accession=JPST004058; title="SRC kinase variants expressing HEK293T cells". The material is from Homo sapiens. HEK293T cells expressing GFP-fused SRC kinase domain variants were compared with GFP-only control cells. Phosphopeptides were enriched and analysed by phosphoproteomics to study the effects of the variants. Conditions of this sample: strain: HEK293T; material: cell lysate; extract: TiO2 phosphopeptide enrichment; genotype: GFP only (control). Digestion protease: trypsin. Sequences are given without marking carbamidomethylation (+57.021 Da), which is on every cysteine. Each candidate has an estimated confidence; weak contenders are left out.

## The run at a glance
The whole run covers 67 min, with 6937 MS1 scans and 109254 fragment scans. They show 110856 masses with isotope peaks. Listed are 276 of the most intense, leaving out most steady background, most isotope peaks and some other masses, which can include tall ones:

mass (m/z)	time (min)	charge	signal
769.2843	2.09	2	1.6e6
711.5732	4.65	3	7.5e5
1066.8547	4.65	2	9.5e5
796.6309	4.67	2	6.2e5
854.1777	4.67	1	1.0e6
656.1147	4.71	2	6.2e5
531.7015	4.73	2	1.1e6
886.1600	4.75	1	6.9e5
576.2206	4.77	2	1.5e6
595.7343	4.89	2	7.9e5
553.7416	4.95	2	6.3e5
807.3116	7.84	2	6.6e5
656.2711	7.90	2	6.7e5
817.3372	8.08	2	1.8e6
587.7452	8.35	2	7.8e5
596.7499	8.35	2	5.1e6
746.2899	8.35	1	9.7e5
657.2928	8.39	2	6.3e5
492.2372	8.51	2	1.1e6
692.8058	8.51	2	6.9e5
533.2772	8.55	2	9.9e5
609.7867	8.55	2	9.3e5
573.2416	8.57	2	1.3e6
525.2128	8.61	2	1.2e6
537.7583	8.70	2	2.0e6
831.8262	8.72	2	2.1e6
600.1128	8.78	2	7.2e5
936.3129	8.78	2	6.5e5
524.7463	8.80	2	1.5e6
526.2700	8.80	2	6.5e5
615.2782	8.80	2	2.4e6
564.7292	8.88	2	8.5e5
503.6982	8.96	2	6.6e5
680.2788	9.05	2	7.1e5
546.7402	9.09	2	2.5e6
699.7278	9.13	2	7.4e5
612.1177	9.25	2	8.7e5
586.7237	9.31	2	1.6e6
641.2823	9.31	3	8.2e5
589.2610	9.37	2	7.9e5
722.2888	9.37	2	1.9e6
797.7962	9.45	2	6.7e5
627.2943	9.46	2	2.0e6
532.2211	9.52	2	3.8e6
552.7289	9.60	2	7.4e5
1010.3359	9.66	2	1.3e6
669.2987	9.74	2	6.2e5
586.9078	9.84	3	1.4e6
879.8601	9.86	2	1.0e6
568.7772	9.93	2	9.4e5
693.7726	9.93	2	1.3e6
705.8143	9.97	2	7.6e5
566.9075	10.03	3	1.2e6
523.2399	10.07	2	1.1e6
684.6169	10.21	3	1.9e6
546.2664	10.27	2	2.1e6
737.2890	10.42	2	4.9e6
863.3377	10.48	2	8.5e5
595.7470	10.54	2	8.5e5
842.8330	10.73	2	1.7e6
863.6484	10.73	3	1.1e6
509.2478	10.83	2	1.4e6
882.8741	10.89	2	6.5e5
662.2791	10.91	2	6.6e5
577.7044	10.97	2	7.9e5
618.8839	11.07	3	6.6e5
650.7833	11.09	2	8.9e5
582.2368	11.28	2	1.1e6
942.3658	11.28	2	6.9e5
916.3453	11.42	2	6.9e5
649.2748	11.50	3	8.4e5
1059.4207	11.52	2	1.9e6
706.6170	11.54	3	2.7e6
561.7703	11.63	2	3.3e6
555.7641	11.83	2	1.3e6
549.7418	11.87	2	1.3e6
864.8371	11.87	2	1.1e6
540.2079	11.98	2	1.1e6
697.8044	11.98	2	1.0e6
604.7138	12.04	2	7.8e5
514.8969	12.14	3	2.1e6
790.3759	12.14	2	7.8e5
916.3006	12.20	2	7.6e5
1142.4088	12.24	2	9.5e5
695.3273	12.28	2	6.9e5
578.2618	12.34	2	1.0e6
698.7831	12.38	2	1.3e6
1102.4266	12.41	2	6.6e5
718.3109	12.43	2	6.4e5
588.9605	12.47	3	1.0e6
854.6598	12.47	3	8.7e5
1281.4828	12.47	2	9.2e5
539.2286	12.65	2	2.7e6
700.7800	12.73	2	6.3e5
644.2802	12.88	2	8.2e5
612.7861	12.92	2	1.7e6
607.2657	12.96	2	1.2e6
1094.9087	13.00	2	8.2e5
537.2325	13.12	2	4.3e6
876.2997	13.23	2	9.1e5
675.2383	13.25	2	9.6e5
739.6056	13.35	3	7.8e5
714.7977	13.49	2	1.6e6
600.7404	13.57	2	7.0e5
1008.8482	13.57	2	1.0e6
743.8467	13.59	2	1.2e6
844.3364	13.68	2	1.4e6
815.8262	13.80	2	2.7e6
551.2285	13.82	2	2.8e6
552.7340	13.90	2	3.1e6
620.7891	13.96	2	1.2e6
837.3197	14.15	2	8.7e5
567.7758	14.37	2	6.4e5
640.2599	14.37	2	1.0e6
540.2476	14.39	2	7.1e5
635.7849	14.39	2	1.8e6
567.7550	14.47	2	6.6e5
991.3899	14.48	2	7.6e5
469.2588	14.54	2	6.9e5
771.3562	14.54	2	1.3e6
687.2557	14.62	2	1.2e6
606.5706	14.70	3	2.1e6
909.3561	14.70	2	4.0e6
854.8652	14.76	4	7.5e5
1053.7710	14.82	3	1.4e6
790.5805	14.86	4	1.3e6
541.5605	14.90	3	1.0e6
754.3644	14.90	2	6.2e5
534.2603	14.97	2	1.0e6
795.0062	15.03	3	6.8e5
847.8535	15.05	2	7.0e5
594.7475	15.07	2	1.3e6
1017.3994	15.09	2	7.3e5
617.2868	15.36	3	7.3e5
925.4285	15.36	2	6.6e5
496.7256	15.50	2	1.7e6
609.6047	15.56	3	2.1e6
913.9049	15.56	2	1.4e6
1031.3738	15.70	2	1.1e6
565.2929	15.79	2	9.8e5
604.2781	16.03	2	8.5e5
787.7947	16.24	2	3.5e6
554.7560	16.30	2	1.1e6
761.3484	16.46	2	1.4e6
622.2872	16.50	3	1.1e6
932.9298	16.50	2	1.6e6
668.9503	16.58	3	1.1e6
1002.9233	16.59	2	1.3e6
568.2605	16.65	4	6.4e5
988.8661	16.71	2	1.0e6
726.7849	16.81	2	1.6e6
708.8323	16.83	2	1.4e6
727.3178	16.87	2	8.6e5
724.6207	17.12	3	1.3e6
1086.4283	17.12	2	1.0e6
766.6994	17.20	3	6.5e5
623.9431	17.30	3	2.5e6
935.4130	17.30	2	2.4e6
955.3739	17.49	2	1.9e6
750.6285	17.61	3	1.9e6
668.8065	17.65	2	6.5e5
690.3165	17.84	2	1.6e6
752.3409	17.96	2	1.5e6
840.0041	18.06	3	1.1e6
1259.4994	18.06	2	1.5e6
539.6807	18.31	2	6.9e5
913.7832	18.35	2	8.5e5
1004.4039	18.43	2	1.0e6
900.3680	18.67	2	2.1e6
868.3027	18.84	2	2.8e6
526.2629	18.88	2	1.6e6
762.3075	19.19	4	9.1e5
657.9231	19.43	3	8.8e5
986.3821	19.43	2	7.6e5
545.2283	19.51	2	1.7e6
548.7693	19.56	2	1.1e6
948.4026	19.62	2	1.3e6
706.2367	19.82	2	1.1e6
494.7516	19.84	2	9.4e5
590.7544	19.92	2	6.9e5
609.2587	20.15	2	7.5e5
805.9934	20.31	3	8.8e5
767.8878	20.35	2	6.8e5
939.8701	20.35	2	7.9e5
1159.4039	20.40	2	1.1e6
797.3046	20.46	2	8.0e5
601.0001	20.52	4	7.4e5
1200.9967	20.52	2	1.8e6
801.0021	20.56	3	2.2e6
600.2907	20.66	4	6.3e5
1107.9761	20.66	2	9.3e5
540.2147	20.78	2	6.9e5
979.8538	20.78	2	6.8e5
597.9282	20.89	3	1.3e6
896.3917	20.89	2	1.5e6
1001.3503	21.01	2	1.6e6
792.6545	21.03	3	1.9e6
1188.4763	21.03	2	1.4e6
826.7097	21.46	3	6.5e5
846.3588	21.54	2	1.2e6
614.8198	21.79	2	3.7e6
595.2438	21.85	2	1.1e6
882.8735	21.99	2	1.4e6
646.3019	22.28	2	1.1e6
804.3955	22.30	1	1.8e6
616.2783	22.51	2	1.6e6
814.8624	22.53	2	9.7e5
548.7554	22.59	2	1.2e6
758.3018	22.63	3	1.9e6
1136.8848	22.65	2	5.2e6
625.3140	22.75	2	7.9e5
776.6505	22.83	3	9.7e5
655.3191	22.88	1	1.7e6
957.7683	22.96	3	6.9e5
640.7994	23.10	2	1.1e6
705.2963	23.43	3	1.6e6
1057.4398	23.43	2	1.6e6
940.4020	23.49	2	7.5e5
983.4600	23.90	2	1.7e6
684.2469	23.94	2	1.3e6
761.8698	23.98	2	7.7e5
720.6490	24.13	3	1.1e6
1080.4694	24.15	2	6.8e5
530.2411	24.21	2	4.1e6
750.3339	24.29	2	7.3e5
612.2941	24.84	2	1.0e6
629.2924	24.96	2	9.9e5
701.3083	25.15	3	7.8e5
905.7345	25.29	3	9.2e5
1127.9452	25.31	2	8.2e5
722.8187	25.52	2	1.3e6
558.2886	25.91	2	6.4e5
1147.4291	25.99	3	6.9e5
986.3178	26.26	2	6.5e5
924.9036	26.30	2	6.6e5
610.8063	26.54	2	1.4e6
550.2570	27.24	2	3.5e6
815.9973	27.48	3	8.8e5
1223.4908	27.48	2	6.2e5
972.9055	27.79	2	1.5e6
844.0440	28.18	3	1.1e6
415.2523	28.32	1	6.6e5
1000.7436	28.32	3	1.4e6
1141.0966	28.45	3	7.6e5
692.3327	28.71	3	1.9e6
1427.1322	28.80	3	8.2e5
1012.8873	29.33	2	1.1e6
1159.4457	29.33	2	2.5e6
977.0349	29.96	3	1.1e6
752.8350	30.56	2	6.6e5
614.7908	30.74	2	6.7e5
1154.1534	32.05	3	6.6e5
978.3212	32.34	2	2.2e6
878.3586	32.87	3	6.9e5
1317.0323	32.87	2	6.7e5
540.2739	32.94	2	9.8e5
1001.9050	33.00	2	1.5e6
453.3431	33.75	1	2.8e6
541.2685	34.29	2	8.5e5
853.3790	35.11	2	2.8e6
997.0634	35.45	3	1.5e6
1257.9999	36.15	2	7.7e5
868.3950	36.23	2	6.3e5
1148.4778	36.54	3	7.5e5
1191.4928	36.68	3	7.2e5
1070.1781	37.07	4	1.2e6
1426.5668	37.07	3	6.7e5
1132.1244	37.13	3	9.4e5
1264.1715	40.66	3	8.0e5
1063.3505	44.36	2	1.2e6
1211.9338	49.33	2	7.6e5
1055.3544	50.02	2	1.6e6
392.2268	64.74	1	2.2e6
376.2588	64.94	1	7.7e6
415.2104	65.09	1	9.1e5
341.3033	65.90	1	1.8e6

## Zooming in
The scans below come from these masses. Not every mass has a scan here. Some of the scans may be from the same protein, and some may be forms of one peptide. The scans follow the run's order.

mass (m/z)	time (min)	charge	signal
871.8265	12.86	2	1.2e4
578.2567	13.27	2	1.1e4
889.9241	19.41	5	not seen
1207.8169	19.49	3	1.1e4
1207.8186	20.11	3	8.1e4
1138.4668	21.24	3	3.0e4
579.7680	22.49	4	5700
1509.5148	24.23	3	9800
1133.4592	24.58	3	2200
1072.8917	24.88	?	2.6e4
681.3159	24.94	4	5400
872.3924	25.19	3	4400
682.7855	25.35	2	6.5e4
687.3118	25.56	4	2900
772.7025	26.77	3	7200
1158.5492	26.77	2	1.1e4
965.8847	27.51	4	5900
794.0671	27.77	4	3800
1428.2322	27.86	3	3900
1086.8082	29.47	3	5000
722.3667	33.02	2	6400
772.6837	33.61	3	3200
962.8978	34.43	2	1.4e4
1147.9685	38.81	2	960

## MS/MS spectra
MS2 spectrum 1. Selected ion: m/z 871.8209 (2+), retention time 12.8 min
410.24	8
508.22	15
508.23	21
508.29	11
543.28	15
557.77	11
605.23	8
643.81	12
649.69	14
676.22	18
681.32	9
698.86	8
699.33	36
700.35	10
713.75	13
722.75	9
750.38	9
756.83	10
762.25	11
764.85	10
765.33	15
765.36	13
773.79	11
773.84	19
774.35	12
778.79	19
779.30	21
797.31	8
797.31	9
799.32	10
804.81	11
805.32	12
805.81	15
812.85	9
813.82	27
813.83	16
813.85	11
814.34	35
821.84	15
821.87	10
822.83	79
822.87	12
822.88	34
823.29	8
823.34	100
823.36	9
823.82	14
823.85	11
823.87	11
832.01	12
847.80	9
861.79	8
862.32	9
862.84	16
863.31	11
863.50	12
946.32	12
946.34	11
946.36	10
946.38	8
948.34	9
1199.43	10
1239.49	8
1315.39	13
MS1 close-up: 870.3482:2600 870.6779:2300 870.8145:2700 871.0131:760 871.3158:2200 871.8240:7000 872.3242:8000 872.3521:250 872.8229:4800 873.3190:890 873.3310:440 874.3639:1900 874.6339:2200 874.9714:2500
Peaks accounted for: 508.22 (y4); 762.25 (y6 +SS[Phospho]); 946.34 (y8 +PS); 1315.39 (y11 +DSS[Phospho]); 778.79 (y13++ +IK); 543.28 (b5); 797.31 (b7 +SS[Phospho]); 649.69 (y11-NH3++); 410.24 (b4-H2O); 699.33 (b7-H3PO4); 779.30 (b7-H2O); 822.83 (p-H3PO4++); 863.31 (p-NH3++)
Candidate: GEIKDSS[Phospho]PSSS[Phospho]PS[Phospho]PK
Estimated confidence: about even, 45%
Close rivals: GEIKDS[Phospho]SPSSS[Phospho]PS[Phospho]PK [less likely, 15%]; GEIKDSS[Phospho]PSS[Phospho]SPS[Phospho]PK [less likely, 10%]; something else [less likely, 30%]

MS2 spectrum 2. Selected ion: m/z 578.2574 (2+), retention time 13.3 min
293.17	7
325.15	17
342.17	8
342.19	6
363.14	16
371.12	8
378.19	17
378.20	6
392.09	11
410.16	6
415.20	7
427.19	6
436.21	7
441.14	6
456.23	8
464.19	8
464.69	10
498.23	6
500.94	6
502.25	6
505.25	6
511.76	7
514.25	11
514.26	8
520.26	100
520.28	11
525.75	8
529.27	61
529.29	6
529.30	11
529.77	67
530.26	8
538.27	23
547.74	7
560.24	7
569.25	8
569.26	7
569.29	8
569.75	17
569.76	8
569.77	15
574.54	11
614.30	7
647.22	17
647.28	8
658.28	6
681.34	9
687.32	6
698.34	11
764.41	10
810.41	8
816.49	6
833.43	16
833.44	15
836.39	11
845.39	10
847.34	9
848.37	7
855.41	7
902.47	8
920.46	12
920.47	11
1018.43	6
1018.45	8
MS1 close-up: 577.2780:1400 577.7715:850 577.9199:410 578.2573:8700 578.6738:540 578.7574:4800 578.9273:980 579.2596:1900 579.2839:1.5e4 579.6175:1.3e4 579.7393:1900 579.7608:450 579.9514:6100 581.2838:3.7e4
Peaks accounted for: 378.20 (y4); 658.28 (y6 +S[Phospho]L); 1018.45 (y10); 498.23 (b5); 833.43 (y9-H3PO4); 920.47 (y10-H3PO4); 647.22 (b6-H2O); 847.34 (b8-H2O); 529.27 (p-H3PO4++); 569.25 (p-H2O++); 569.75 (p-NH3++); 441.14 (internal SSVS[Phospho]); 529.77 (p-H3PO4++ 13C)
Candidate: HSSSVS[Phospho]LSSGK
Estimated confidence: less likely, 25%
Close rivals: HSS[Phospho]SVSLSSGK [less likely, 25%]; HS[Phospho]SSVSLSSGK [less likely, 10%]; HSSS[Phospho]VSLSSGK [less likely, 10%]; something else [less likely, 30%]

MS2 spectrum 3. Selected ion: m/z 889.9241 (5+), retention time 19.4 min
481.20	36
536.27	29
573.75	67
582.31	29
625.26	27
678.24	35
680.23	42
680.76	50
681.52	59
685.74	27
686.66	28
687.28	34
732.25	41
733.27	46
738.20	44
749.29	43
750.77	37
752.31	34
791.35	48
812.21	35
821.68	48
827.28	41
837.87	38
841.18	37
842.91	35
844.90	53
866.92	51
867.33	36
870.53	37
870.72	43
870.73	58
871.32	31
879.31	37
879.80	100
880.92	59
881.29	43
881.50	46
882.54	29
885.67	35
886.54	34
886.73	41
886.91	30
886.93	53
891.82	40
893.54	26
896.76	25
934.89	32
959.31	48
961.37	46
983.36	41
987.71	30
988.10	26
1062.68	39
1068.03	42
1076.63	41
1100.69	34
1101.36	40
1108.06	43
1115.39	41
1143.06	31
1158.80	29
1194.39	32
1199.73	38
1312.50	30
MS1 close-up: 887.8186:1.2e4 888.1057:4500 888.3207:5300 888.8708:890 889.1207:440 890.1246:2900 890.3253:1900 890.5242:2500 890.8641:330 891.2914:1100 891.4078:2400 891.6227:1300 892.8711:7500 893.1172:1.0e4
Peaks accounted for: 573.75 (y10++); 961.37 (y17++); 481.20 (b4); 685.74 (b11++); 1194.39 (b19++); 1100.69 (b27+++)
Candidate: LDDHEEEEEEDEEPS[Phospho]HNEDHDADDEDDSHMESAEVEK
Estimated confidence: less likely, 35%
Close rivals: LDDHEEEEEEDEEPSHNEDHDADDEDDSHMES[Phospho]AEVEK [less likely, 15%]; LDDHEEEEEEDEEPSHNEDHDADDEDDS[Phospho]HMESAEVEK [less likely, 5%]; something else [about even, 45%]

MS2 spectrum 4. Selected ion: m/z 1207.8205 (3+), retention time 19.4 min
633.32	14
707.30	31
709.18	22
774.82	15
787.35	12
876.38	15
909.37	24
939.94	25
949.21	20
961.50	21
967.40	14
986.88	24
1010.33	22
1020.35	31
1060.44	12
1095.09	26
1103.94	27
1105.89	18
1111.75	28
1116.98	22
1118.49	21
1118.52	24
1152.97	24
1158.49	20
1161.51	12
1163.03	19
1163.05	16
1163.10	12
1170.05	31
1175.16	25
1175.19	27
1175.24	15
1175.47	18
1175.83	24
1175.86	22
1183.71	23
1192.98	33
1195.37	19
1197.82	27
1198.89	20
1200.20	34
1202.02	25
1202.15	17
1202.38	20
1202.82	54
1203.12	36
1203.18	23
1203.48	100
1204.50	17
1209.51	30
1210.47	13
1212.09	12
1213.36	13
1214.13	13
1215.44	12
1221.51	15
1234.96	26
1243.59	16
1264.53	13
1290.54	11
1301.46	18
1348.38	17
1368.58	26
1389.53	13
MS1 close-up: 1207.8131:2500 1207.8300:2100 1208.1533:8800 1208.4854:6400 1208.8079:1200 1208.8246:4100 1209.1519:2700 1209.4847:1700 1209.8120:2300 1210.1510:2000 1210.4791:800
Peaks accounted for: 633.32 (y6); 876.38 (b10); 1060.44 (b12 +SP); 1161.51 (b13 +T); 1290.54 (b14 +E); 774.82 (b16++ +EE); 967.40 (b19++ +QEQ); 1116.98 (b22++ +GEI); 1175.16 (p-H3PO4+++); 1202.15 (p-NH3+++)
Candidate: KEGGGDSSASSPTEEEQEQGEIGACS[Phospho]DEGTAQEGK
Estimated confidence: about even, 55%
Close rivals: something else [about even, 45%]

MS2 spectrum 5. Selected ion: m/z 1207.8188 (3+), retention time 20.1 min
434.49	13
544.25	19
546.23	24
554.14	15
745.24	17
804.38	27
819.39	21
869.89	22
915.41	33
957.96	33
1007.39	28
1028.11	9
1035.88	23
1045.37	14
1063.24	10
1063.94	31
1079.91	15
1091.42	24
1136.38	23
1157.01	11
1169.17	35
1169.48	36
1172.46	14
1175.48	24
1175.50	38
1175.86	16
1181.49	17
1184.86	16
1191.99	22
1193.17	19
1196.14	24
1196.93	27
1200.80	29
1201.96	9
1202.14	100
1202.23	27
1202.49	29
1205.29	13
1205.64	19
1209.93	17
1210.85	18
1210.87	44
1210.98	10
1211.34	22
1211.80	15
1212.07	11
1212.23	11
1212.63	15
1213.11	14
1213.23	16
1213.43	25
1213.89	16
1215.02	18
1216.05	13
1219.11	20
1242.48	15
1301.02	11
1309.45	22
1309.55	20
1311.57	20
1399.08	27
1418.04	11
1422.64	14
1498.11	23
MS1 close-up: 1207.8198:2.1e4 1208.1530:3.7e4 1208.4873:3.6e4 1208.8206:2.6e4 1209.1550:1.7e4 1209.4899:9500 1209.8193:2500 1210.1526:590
Peaks accounted for: 819.39 (y8); 1181.49 (y11 +CSD); 1309.55 (y13 +GA); 1422.64 (y14 +I); 544.25 (b6); 1007.39 (b19++); 1035.88 (b20++ +G); 1301.02 (b25++); 1091.42 (b21-H2O++); 1202.14 (p-NH3+++)
Candidate: KEGGGDSSASS[Phospho]PTEEEQEQGEIGACSDEGTAQEGK
Estimated confidence: less likely, 30%
Close rivals: KEGGGDSSAS[Phospho]SPTEEEQEQGEIGACSDEGTAQEGK [less likely, 10%]; KEGGGDSS[Phospho]ASSPTEEEQEQGEIGACSDEGTAQEGK [less likely, 10%]; KEGGGDS[Phospho]SASSPTEEEQEQGEIGACSDEGTAQEGK [less likely, 10%]; something else [about even, 40%]

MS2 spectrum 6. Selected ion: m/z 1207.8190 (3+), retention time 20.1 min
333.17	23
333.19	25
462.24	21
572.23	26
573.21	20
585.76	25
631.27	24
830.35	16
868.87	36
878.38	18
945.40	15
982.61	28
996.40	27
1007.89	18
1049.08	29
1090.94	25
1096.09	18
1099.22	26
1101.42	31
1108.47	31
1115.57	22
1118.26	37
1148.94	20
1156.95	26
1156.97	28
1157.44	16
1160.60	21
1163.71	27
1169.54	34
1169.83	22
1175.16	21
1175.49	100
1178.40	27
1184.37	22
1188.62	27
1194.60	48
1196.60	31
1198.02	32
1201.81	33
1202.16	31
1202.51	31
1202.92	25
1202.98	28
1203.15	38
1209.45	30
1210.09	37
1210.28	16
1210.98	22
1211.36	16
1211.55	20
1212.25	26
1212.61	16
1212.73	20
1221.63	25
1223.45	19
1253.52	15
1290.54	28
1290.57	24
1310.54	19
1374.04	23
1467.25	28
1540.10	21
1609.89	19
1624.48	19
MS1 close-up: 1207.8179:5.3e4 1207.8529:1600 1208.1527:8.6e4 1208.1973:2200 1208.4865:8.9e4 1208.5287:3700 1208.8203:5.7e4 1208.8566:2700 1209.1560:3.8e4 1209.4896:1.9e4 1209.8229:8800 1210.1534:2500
Peaks accounted for: 333.17 (y3 +EGK); 1101.42 (y10); 631.27 (b7); 1290.54 (b14); 1157.44 (y21-H2O++); 945.40 (b11-H2O); 1108.47 (b22-NH3++); 1175.16 (p-H3PO4+++); 1201.81 (p-H2O+++); 1202.16 (p-NH3+++)
Candidate: KEGGGDSSASSPTEEEQEQGEIGACS[Phospho]DEGTAQEGK
Estimated confidence: less likely, 35%
Close rivals: KEGGGDSSASSPTEEEQEQGEIGACSDEGT[Phospho]AQEGK [less likely, 20%]; something else [about even, 45%]

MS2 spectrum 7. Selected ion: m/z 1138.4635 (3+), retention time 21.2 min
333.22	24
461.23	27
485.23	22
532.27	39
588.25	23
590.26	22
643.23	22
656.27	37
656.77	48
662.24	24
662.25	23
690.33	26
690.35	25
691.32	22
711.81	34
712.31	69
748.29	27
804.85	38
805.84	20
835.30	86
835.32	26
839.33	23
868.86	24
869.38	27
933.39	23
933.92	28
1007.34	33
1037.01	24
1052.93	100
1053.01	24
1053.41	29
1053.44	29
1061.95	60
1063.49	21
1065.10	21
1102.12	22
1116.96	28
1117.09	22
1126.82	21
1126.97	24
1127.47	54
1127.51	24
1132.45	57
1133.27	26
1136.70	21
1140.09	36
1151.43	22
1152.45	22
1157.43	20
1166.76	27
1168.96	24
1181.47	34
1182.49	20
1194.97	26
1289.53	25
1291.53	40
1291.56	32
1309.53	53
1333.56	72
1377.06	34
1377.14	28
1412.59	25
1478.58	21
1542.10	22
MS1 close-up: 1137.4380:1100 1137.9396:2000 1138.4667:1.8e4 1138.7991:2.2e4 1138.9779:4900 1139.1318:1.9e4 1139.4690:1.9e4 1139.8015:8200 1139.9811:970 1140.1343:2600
Peaks accounted for: 461.23 (y4); 532.27 (y5 +A); 690.35 (y7 +GT); 1181.47 (y11); 1309.53 (y13 +GA); 711.81 (y14++ +I); 804.85 (y16++ +GE); 868.86 (y17++ +Q); 933.39 (y18++ +E); 1061.95 (y20++ +EQ); 1333.56 (y25++); 1377.06 (y26++ +S); 1412.59 (y27++ +A); 748.29 (b9); 835.30 (b10 +S); 1291.53 (y13-H2O); 1052.93 (y20-H2O++); 1053.44 (y20-NH3++); 1182.49 (y22-NH3++); 643.23 (b8-H2O); 1132.45 (p-H2O+++)
Candidate: EGGGDSSASSPTEEEQEQGEIGACSDEGTAQEGK
Estimated confidence: highly likely, 90%

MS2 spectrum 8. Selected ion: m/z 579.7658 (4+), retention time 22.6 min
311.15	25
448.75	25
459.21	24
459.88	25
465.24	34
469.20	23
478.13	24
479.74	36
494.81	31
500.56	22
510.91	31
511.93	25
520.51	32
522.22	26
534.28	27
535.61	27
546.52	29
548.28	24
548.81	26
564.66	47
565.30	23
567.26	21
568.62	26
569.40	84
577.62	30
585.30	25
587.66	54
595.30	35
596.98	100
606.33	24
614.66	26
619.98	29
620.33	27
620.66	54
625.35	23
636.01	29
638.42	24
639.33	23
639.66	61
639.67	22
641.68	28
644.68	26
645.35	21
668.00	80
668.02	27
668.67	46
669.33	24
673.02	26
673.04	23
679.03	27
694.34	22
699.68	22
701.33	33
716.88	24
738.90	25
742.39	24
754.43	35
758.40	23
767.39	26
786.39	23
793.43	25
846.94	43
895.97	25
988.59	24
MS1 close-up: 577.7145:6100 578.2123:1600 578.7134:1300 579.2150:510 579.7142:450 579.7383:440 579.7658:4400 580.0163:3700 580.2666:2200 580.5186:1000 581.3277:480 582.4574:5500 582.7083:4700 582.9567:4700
Peaks accounted for: 569.40 (y5); 534.28 (y9++); 767.39 (y14++); 511.93 (y14+++); 535.61 (y15+++ +A); 596.98 (y17+++ +PS); 638.42 (y6-H3PO4); 758.40 (y14-H2O++)
Candidate: SESGS[Phospho]PSAGGHSKPPHS[Phospho]PLVLK
Estimated confidence: about even, 40%
Close rivals: S[Phospho]ESGSPSAGGHSKPPHS[Phospho]PLVLK [less likely, 20%]; SESGSPS[Phospho]AGGHSKPPHS[Phospho]PLVLK [less likely, 10%]; SES[Phospho]GSPSAGGHSKPPHS[Phospho]PLVLK [less likely, 10%]; something else [less likely, 20%]

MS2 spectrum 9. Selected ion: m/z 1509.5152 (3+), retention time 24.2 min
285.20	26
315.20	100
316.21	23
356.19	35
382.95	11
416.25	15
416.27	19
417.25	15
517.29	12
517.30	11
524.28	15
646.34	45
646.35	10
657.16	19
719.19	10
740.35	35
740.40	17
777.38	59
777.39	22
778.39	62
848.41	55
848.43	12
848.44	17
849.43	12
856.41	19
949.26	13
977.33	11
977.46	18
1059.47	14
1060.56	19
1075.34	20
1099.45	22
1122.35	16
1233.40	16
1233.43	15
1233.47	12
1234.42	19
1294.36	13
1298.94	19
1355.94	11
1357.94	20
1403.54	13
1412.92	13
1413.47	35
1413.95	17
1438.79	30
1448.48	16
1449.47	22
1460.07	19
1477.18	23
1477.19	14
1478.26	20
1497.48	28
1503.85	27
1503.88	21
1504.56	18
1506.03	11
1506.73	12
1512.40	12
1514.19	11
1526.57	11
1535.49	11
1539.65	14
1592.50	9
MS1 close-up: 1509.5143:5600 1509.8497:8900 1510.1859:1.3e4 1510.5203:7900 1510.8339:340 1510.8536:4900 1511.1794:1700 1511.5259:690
Peaks accounted for: 315.20 (y3 +PAK); 416.25 (y4 +T); 517.29 (y5 +T); 646.34 (y6 +E); 777.38 (y7 +M); 848.41 (y8 +A); 1233.40 (y21++); 1592.50 (y27++); 356.19 (b5); 524.28 (b7 +PA); 740.35 (b9 +SE); 1099.45 (b12 +DED)
Candidate: AAAAAPASEDEDDEDDEDDEDDDDDEEDDS[Phospho]EEEAMETTPAK
Estimated confidence: highly likely, 90%

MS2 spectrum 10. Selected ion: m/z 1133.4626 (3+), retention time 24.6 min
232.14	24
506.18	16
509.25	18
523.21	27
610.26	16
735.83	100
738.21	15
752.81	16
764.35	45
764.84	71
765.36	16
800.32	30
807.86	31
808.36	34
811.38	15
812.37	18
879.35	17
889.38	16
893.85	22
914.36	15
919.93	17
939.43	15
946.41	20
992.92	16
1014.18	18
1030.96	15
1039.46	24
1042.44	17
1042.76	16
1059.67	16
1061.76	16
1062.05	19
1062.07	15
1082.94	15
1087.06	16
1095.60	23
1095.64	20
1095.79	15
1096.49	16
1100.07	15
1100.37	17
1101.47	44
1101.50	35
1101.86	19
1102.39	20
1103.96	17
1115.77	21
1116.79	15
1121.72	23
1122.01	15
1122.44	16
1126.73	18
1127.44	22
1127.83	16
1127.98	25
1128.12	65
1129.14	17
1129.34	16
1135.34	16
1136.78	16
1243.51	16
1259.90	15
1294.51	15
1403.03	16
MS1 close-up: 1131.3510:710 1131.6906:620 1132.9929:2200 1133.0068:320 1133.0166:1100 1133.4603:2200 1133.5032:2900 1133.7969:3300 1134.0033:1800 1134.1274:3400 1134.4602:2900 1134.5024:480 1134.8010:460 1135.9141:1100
Peaks accounted for: 232.14 (y2 +GR); 509.25 (y5 +GGY); 811.38 (y8 +SSQ); 939.43 (y9 +Q); 735.83 (y14++); 764.35 (y15++ +G); 807.86 (y16++ +S); 889.38 (y17++ +Y); 946.41 (y18++ +N); 523.21 (b5); 800.32 (b7 +NY); 914.36 (b8 +N); 506.18 (b5-NH3); 1127.44 (p-H2O+++); 764.84 (y15++ 13C); 808.36 (y16++ 13C)
Candidate: GYSQSNYNS[Phospho]PGSGQNYSGPPSSYQSSQGGYGR
Estimated confidence: about even, 55%
Close rivals: GYSQSNYNSPGSGQNY[Phospho]SGPPSSYQSSQGGYGR [less likely, 15%]; GYSQSNYNSPGS[Phospho]GQNYSGPPSSYQSSQGGYGR [less likely, 10%]; something else [less likely, 20%]

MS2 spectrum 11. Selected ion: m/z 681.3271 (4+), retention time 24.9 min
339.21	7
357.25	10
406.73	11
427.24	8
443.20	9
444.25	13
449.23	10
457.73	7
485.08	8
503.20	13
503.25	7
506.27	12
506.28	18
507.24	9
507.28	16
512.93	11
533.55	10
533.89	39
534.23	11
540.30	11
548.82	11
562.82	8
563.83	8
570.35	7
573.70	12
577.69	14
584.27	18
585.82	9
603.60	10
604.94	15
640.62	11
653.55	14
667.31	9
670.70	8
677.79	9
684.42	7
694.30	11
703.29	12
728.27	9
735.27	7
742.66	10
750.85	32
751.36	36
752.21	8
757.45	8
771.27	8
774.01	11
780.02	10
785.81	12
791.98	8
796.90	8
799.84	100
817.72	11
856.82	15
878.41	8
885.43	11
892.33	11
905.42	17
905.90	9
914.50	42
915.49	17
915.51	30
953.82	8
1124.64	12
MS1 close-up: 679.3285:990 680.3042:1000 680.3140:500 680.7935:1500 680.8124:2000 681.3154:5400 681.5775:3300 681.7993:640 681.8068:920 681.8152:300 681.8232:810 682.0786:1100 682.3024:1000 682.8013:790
Peaks accounted for: 457.73 (y6++); 506.27 (y7++ +P); 562.82 (y8++ +I); 799.84 (b14++); 533.55 (b14+++); 603.60 (b16+++ +IP); 449.23 (y6-NH3++)
Candidate: HANSGVATDFM[Oxidation]HWQIPLS[Phospho]RRFR
Estimated confidence: less likely, 25%
Close rivals: HANS[Phospho]GVATDFM[Oxidation]HWQIPLSRRFR [less likely, 15%]; HANSGVAT[Phospho]DFM[Oxidation]HWQIPLSRRFR [less likely, 5%]; something else [about even, 55%]

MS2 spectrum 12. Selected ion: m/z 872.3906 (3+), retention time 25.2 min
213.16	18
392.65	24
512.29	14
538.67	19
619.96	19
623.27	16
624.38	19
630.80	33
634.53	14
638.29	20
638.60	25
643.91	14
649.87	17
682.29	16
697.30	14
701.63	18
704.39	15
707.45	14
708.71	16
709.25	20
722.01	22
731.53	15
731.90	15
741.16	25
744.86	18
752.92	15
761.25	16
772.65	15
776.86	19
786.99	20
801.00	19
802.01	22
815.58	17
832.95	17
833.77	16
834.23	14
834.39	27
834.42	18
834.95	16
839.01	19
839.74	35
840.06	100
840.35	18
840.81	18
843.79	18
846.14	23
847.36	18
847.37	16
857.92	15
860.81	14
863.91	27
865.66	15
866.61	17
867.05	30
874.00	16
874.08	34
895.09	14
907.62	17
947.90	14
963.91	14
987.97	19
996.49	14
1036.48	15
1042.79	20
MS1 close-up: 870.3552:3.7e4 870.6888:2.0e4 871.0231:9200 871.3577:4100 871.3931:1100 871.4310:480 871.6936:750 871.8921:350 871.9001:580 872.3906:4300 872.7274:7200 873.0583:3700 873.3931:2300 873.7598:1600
Peaks accounted for: 630.80 (y10++); 624.38 (b6-H3PO4); 839.74 (p-H3PO4+++); 840.06 (p-H3PO4+++ 13C)
Candidate: LVNTT[Phospho]IT[Phospho]PEPEPKPQPNS[Phospho]REK
Estimated confidence: less likely, 20%
Close rivals: LVNT[Phospho]TIT[Phospho]PEPEPKPQPNS[Phospho]REK [less likely, 15%]; LVNT[Phospho]T[Phospho]IT[Phospho]PEPEPKPQPNSREK [less likely, 10%]; something else [about even, 55%]

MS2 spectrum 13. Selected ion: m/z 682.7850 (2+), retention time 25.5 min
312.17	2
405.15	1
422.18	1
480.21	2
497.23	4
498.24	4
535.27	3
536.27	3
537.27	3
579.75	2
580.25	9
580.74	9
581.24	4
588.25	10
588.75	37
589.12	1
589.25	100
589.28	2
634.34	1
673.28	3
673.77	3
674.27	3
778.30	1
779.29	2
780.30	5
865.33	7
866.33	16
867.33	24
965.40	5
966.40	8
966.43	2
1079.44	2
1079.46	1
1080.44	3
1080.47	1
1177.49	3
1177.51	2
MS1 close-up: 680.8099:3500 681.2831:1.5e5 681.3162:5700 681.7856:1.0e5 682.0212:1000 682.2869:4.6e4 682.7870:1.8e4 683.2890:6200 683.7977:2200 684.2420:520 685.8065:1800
Peaks accounted for: 866.33 (y7); 965.40 (y8 +V); 778.30 (b7); 865.33 (b8 +S); 480.21 (b5-H2O); 673.28 (p-H2O++); 673.77 (p-NH3++); 674.27 (p-NH3++ 13C); 867.33 (y7 13C); 966.40 (y8 13C)
Candidate: HSSSVS[Phospho]LSS[Phospho]GKK at M+1
Estimated confidence: less likely, 30%
Close rivals: HSSSVS[Phospho]LS[Phospho]SGKK at M+1 [less likely, 10%]; HSSSVSLS[Phospho]S[Phospho]GKK at M+1 [less likely, 5%]; something else [about even, 55%]

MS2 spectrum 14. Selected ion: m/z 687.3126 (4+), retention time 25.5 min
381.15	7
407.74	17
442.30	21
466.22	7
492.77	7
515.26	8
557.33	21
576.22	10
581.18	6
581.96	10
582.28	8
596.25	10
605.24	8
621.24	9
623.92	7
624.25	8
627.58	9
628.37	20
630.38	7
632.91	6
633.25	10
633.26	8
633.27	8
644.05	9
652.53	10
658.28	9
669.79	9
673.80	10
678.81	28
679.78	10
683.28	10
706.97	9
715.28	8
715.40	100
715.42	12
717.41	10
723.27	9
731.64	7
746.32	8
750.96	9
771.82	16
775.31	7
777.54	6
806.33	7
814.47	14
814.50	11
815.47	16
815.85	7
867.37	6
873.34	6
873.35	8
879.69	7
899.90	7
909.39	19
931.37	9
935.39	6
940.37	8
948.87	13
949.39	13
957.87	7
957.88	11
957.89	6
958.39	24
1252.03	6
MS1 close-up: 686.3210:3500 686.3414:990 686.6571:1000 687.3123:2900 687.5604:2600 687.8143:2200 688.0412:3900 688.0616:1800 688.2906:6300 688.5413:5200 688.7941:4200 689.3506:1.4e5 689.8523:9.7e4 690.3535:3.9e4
Peaks accounted for: 442.30 (y4); 557.33 (y5 +D); 628.37 (y6 +A); 715.40 (y7 +S); 814.47 (y8 +V); 407.74 (y8++); 746.32 (b6); 715.28 (b12++); 771.82 (b13++ +L); 706.97 (b19+++); 867.37 (b24+++); 492.77 (y10-H2O++); 806.33 (b14-H2O++); 957.88 (b17-H2O++); 958.39 (b17-NH3++)
Candidate: EKEEETKTS[Phospho]N[Deamidated]GDLSDSTVSADPVVK
Estimated confidence: highly likely, 85%
Close rivals: something else [less likely, 15%]

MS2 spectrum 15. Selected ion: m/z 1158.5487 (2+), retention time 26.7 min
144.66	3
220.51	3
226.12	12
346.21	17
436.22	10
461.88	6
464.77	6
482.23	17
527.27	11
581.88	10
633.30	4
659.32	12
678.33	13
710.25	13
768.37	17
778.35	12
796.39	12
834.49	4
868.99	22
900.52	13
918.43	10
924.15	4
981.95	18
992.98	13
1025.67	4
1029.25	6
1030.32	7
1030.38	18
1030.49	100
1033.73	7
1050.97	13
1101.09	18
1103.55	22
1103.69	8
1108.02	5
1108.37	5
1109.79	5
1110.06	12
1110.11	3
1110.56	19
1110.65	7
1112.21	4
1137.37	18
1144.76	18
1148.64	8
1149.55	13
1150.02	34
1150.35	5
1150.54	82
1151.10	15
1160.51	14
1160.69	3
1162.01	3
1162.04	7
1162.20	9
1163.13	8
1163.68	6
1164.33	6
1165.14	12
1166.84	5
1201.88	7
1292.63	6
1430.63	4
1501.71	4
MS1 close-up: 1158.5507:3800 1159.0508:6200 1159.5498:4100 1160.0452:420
Peaks accounted for: 346.21 (y3 +QAK); 900.52 (y8); 1292.63 (y11 +S[Phospho]PQ); 981.95 (y17++); 1030.49 (y18++ +P); 482.23 (b4); 1149.55 (p-H2O++); 1150.02 (p-NH3++)
Candidate: QQPQPSQTES[Phospho]PQEAQIIQAK
Estimated confidence: highly likely, 90%

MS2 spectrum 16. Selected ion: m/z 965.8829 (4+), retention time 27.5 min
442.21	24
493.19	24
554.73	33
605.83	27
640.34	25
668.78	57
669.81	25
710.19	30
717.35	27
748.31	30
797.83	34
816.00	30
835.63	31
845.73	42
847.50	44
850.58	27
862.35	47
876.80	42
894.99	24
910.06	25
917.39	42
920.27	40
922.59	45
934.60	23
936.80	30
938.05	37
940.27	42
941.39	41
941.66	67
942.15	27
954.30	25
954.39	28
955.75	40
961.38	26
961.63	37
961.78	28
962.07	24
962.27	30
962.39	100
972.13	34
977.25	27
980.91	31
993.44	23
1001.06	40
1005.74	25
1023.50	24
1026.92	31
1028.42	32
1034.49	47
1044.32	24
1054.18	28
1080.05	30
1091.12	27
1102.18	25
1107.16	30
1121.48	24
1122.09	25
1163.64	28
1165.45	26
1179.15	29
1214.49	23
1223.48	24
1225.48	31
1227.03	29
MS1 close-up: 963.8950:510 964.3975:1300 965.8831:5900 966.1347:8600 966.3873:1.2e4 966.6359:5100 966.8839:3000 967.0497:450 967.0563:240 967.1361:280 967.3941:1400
Peaks accounted for: 993.44 (y9); 554.73 (y10++ +D); 668.78 (y12++ +PM); 797.83 (y14++ +EE); 862.35 (y15++ +E); 962.39 (y17++ +EA); 1121.48 (b9); 1023.50 (b9-H3PO4); 669.81 (b12-H3PO4++); 941.39 (p-H3PO4++++); 961.38 (p-H2O++++); 961.63 (p-NH3++++)
Candidate: IKEEPVS[Phospho]EEGEEDEEQEAEEEPMDTS[Phospho]PSGLHSK
Estimated confidence: about even, 45%
Close rivals: IKEEPVS[Phospho]EEGEEDEEQEAEEEPMDTSPS[Phospho]GLHSK [less likely, 20%]; IKEEPVS[Phospho]EEGEEDEEQEAEEEPMDTSPSGLHS[Phospho]K [less likely, 15%]; IKEEPVS[Phospho]EEGEEDEEQEAEEEPMDT[Phospho]SPSGLHSK [less likely, 10%]

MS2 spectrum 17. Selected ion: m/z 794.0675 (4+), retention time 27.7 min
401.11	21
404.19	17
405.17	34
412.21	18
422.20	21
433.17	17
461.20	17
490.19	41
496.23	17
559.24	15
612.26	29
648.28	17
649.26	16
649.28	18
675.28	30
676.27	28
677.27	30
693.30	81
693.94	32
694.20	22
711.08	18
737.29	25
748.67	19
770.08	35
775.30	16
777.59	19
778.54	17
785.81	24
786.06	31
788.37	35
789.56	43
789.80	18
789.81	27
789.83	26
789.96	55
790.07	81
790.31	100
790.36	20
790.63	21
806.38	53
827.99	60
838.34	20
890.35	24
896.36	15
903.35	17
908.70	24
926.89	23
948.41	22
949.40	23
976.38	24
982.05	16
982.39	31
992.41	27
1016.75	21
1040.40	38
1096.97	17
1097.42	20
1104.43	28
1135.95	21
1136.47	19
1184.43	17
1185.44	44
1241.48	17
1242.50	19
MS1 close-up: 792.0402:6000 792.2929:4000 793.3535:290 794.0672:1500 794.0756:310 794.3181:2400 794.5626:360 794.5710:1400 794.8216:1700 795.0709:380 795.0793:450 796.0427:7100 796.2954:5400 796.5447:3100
Peaks accounted for: 838.34 (y14++); 559.24 (y14+++); 1040.40 (y17++ +ECD); 693.94 (y17+++); 1104.43 (y18++ +Q); 1184.43 (y19++ +C); 789.96 (y19+++); 908.70 (y22+++ +GWI); 982.05 (y24+++ +GY); 693.30 (b6); 806.38 (b7 +I); 926.89 (y16-H3PO4++); 433.17 (b4-NH3); 490.19 (b5-NH3); 675.28 (b6-H2O); 676.27 (b6-NH3); 788.37 (b7-H2O); 948.41 (b8-H2O); 949.40 (b8-NH3); 789.56 (p-H2O++++); 789.81 (p-NH3++++); 790.07 (p-NH3++++ 13C); 790.31 (p-NH3++++ 13C2); 982.39 (y24+++ 13C)
Candidate: QTGYGWICQECDS[Phospho]SSSKEDENEAERK
Estimated confidence: less likely, 30%
Close rivals: QTGYGWICQECDSS[Phospho]SSKEDENEAERK [less likely, 25%]; QTGYGWICQECDSSS[Phospho]SKEDENEAERK [less likely, 20%]; QTGYGWICQECDSSSS[Phospho]KEDENEAERK [less likely, 15%]

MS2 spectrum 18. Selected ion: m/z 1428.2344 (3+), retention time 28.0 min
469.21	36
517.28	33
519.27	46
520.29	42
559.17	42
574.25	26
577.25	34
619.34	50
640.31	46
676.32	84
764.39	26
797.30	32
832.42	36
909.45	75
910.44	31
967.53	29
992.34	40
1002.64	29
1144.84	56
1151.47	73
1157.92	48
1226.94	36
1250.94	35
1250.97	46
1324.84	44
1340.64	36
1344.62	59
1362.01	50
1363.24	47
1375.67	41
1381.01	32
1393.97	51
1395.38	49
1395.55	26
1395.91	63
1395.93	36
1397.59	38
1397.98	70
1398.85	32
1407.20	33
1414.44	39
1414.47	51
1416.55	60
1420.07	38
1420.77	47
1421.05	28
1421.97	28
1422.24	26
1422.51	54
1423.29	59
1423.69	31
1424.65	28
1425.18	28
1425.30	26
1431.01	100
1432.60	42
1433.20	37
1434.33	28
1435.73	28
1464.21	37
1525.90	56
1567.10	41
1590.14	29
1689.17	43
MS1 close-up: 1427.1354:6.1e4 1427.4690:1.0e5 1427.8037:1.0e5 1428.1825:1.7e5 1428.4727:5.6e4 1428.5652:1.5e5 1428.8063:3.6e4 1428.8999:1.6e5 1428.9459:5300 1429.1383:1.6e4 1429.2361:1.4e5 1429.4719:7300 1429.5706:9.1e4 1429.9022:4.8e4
Peaks accounted for: none made
Candidate: not identified

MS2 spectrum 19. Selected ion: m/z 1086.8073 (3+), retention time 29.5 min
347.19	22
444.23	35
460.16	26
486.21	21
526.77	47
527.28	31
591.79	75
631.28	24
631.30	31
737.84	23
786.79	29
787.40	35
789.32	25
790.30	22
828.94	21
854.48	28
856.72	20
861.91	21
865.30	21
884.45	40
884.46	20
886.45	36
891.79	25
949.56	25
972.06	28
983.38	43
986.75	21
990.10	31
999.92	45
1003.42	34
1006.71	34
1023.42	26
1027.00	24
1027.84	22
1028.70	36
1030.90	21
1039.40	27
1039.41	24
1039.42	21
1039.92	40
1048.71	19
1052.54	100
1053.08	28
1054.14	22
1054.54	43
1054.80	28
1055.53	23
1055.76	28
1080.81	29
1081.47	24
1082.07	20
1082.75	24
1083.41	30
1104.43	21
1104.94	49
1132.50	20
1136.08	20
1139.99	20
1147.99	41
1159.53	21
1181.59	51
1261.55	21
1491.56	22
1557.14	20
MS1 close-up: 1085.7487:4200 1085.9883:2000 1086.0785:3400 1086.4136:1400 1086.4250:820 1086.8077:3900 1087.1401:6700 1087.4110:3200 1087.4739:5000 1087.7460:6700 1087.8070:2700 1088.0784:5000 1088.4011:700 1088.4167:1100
Peaks accounted for: 347.19 (y3 +EAK); 787.40 (y8); 884.45 (y9 +P); 1052.54 (y11 +PA); 526.77 (y11++); 1181.59 (y12 +E); 460.16 (b5); 1054.14 (p-H3PO4+++); 1080.81 (p-H2O+++)
Candidate: GEGESPPVN[Deamidated]GT[Phospho]DEAAGATGDAIEPAPPSQGAEAK
Estimated confidence: about even, 40%
Close rivals: GEGES[Phospho]PPVNGTDEAAGATGDAIEPAPPSQGAEAK at M+1 [less likely, 10%]; GEGESPPVNGT[Phospho]DEAAGATGDAIEPAPPSQGAEAK at M+1 [less likely, 5%]; something else [about even, 45%]

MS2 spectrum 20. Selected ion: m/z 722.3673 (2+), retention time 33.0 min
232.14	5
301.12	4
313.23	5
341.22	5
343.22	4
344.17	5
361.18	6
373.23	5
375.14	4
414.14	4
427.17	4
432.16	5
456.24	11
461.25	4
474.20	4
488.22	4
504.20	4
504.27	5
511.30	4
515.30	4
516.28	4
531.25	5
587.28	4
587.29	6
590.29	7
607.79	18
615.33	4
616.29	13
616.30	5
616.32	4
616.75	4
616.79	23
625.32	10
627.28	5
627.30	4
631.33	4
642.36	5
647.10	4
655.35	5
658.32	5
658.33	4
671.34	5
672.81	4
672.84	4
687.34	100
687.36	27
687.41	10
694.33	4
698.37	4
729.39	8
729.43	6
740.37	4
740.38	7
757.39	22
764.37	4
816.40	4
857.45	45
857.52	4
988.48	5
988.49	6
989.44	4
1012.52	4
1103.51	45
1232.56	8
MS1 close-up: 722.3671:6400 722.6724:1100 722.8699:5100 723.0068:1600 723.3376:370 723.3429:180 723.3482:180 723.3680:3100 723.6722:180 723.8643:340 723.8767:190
Peaks accounted for: 232.14 (y2 +GR); 361.18 (y3 +E); 590.29 (y6 +TGA); 687.34 (y7 +P); 344.17 (y7++); 857.45 (y9 +GL); 988.49 (y10 +M); 1103.51 (y11 +D); 616.29 (y12++ +Q); 672.84 (y13++ +L); 341.22 (b3 +VLQ); 456.24 (b4 +D); 587.29 (b5 +M); 757.39 (b7 +GL); 1012.52 (b10 +PTG); 607.79 (y12-NH3++); 627.28 (b6-NH3); 740.37 (b7-NH3); 729.39 (a7); 375.14 (internal QDM); 432.16 (internal QDMG); 488.22 (internal LQDM)
Candidate: VLQDMGLPTGAEGR
Estimated confidence: almost certain, 99%

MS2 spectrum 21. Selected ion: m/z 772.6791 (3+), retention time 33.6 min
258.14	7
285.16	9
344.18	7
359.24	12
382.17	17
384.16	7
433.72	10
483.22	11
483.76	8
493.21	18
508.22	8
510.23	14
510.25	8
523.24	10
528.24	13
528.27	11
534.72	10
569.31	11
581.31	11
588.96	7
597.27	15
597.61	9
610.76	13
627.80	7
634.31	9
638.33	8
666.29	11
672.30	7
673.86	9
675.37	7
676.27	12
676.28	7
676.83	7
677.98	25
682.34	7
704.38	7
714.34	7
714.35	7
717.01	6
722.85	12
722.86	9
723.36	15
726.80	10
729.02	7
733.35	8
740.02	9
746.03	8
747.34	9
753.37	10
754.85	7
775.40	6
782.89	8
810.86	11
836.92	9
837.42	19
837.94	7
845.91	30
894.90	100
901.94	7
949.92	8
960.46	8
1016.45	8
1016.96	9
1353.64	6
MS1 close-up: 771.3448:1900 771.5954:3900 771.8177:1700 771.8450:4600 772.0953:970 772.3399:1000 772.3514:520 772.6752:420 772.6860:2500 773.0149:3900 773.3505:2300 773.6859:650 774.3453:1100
Peaks accounted for: 359.24 (y3 +ALR); 610.76 (y10++); 676.27 (y11++ +M); 810.86 (y14++ +AVV); 894.90 (y16++ +PA); 528.24 (b5); 704.38 (y6-H2O); 676.83 (y12-H3PO4++); 845.91 (y16-H3PO4++); 949.92 (y17-H2O++); 382.17 (b4-H2O); 510.23 (b5-H2O); 740.02 (p-H3PO4+++)
Candidate: EGVNQPAAVVMEDSS[Phospho]PHEALR
Estimated confidence: more likely than not, 75%
Close rivals: EGVNQPAAVVMEDS[Phospho]SPHEALR [less likely, 15%]

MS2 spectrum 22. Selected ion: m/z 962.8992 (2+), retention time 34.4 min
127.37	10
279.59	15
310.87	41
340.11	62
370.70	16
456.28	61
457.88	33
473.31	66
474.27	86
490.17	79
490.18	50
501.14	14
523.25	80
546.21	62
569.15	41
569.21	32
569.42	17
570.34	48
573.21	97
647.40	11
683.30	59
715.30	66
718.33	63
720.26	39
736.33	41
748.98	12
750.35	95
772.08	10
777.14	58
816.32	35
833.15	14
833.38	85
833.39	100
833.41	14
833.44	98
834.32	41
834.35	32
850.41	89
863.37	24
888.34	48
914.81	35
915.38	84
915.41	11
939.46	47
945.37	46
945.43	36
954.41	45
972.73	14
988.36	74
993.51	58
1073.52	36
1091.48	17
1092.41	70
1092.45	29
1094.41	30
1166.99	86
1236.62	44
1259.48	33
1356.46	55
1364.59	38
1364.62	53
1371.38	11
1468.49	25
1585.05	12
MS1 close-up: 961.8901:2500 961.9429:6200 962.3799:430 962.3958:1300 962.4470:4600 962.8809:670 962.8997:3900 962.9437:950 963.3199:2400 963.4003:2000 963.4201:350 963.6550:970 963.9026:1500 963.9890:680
Peaks accounted for: 736.33 (y6); 833.39 (y7 +P); 1091.48 (y9 +EE); 718.33 (y12++ +TGW); 490.18 (b5); 834.32 (b8 +TGW); 1092.41 (b10 +EE); 1356.46 (b12 +PS[Phospho]); 945.43 (y8-NH3); 993.51 (y9-H3PO4); 1236.62 (y11-H3PO4); 573.21 (b6-H2O); 816.32 (b8-H2O); 945.37 (b9-H2O); 954.41 (p-NH3++)
Candidate: DSSEATGWEEPS[Phospho]PPSIR
Estimated confidence: more likely than not, 65%
Close rivals: DSSEATGWEEPSPPS[Phospho]IR [less likely, 25%]

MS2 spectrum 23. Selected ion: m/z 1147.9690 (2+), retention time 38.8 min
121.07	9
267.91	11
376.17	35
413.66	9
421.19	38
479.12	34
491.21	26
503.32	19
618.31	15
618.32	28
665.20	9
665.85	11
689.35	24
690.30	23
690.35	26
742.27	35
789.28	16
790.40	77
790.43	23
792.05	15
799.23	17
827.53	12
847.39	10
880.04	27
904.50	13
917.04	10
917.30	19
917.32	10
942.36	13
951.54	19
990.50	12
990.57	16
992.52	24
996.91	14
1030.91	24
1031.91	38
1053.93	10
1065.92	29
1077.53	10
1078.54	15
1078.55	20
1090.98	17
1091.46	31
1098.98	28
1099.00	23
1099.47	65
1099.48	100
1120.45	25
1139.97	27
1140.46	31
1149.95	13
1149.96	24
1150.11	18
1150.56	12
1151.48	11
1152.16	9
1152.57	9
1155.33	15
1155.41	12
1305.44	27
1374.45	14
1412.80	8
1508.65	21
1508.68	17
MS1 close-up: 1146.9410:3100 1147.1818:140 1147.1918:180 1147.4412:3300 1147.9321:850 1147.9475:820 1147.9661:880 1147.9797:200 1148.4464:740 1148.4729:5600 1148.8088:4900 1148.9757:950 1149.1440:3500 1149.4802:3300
Peaks accounted for: 618.31 (y5); 689.35 (y6 +A); 790.40 (y7 +T); 990.50 (y9 +SL); 1077.53 (y10 +S); 1030.91 (y18++); 421.19 (b3 +YAW); 917.30 (b7); 1305.44 (b11); 690.30 (b6-H3PO4); 1374.45 (b12-H2O); 1508.65 (b14-H3PO4); 1098.98 (p-H3PO4++)
Candidate: YAWAS[Phospho]EEDDASSLTADNLEK
Estimated confidence: more likely than not, 80%
Close rivals: YAWASEEDDAS[Phospho]SLTADNLEK [less likely, 10%]

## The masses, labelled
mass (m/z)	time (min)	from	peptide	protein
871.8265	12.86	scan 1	GEIKDSS[Phospho]PSSS[Phospho]PS[Phospho]PK (only a guess)	RAB11FIP1, if the peptide is right
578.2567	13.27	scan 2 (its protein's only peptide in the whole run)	HSSSVS[Phospho]LSSGK (only a guess)	SLAIN1, if the peptide is right (rests on one peptide)
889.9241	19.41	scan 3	LDDHEEEEEEDEEPS[Phospho]HNEDHDADDEDDSHMESAEVEK (only a guess)	KAT6B, if the peptide is right
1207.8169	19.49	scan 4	KEGGGDSSASSPTEEEQEQGEIGACS[Phospho]DEGTAQEGK (uncertain)	MARCKSL1, if the peptide is right
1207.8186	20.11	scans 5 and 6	KEGGGDSSASSPTEEEQEQGEIGACS[Phospho]DEGTAQEGK (only a guess)	MARCKSL1, if the peptide is right
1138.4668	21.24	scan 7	EGGGDSSASSPTEEEQEQGEIGACSDEGTAQEGK	MARCKSL1
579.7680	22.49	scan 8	SESGS[Phospho]PSAGGHSKPPHS[Phospho]PLVLK (only a guess)	MYC, if the peptide is right
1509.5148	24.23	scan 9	AAAAAPASEDEDDEDDEDDEDDDDDEEDDS[Phospho]EEEAMETTPAK	-
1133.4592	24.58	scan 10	GYSQSNYNS[Phospho]PGSGQNYSGPPSSYQSSQGGYGR (uncertain)	ILF3, if the peptide is right
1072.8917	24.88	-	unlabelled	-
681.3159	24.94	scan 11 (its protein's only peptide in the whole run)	HANSGVATDFM[Oxidation]HWQIPLS[Phospho]RRFR (only a guess)	HDC, if the peptide is right (rests on one peptide)
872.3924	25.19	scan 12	LVNTT[Phospho]IT[Phospho]PEPEPKPQPNS[Phospho]REK (only a guess)	LUZP1, if the peptide is right
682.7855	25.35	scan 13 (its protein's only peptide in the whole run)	HSSSVS[Phospho]LSS[Phospho]GKK at M+1 (only a guess)	SLAIN1, if the peptide is right (rests on one peptide)
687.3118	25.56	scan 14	EKEEETKTS[Phospho]N[Deamidated]GDLSDSTVSADPVVK	WASHC4
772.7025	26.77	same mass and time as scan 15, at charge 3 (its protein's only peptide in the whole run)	QQPQPSQTES[Phospho]PQEAQIIQAK	CCNE2 (rests on one peptide)
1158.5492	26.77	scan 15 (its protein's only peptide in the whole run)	QQPQPSQTES[Phospho]PQEAQIIQAK	CCNE2 (rests on one peptide)
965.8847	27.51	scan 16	IKEEPVS[Phospho]EEGEEDEEQEAEEEPMDTS[Phospho]PSGLHSK (site uncertain)	POLR3E
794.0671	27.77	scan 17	QTGYGWICQECDS[Phospho]SSSKEDENEAERK (site uncertain)	PHF14
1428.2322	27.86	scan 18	unlabelled	-
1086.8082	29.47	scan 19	GEGESPPVN[Deamidated]GT[Phospho]DEAAGATGDAIEPAPPSQGAEAK (only a guess)	MARCKSL1, if the peptide is right
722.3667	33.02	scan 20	VLQDMGLPTGAEGR	ILF3
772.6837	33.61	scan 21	EGVNQPAAVVMEDSS[Phospho]PHEALR (site uncertain)	LUZP1
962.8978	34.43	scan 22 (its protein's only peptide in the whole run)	DSSEATGWEEPS[Phospho]PPSIR (site uncertain)	TNRC6C (rests on one peptide)
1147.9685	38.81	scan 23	YAWAS[Phospho]EEDDASSLTADNLEK (site uncertain)	CEP131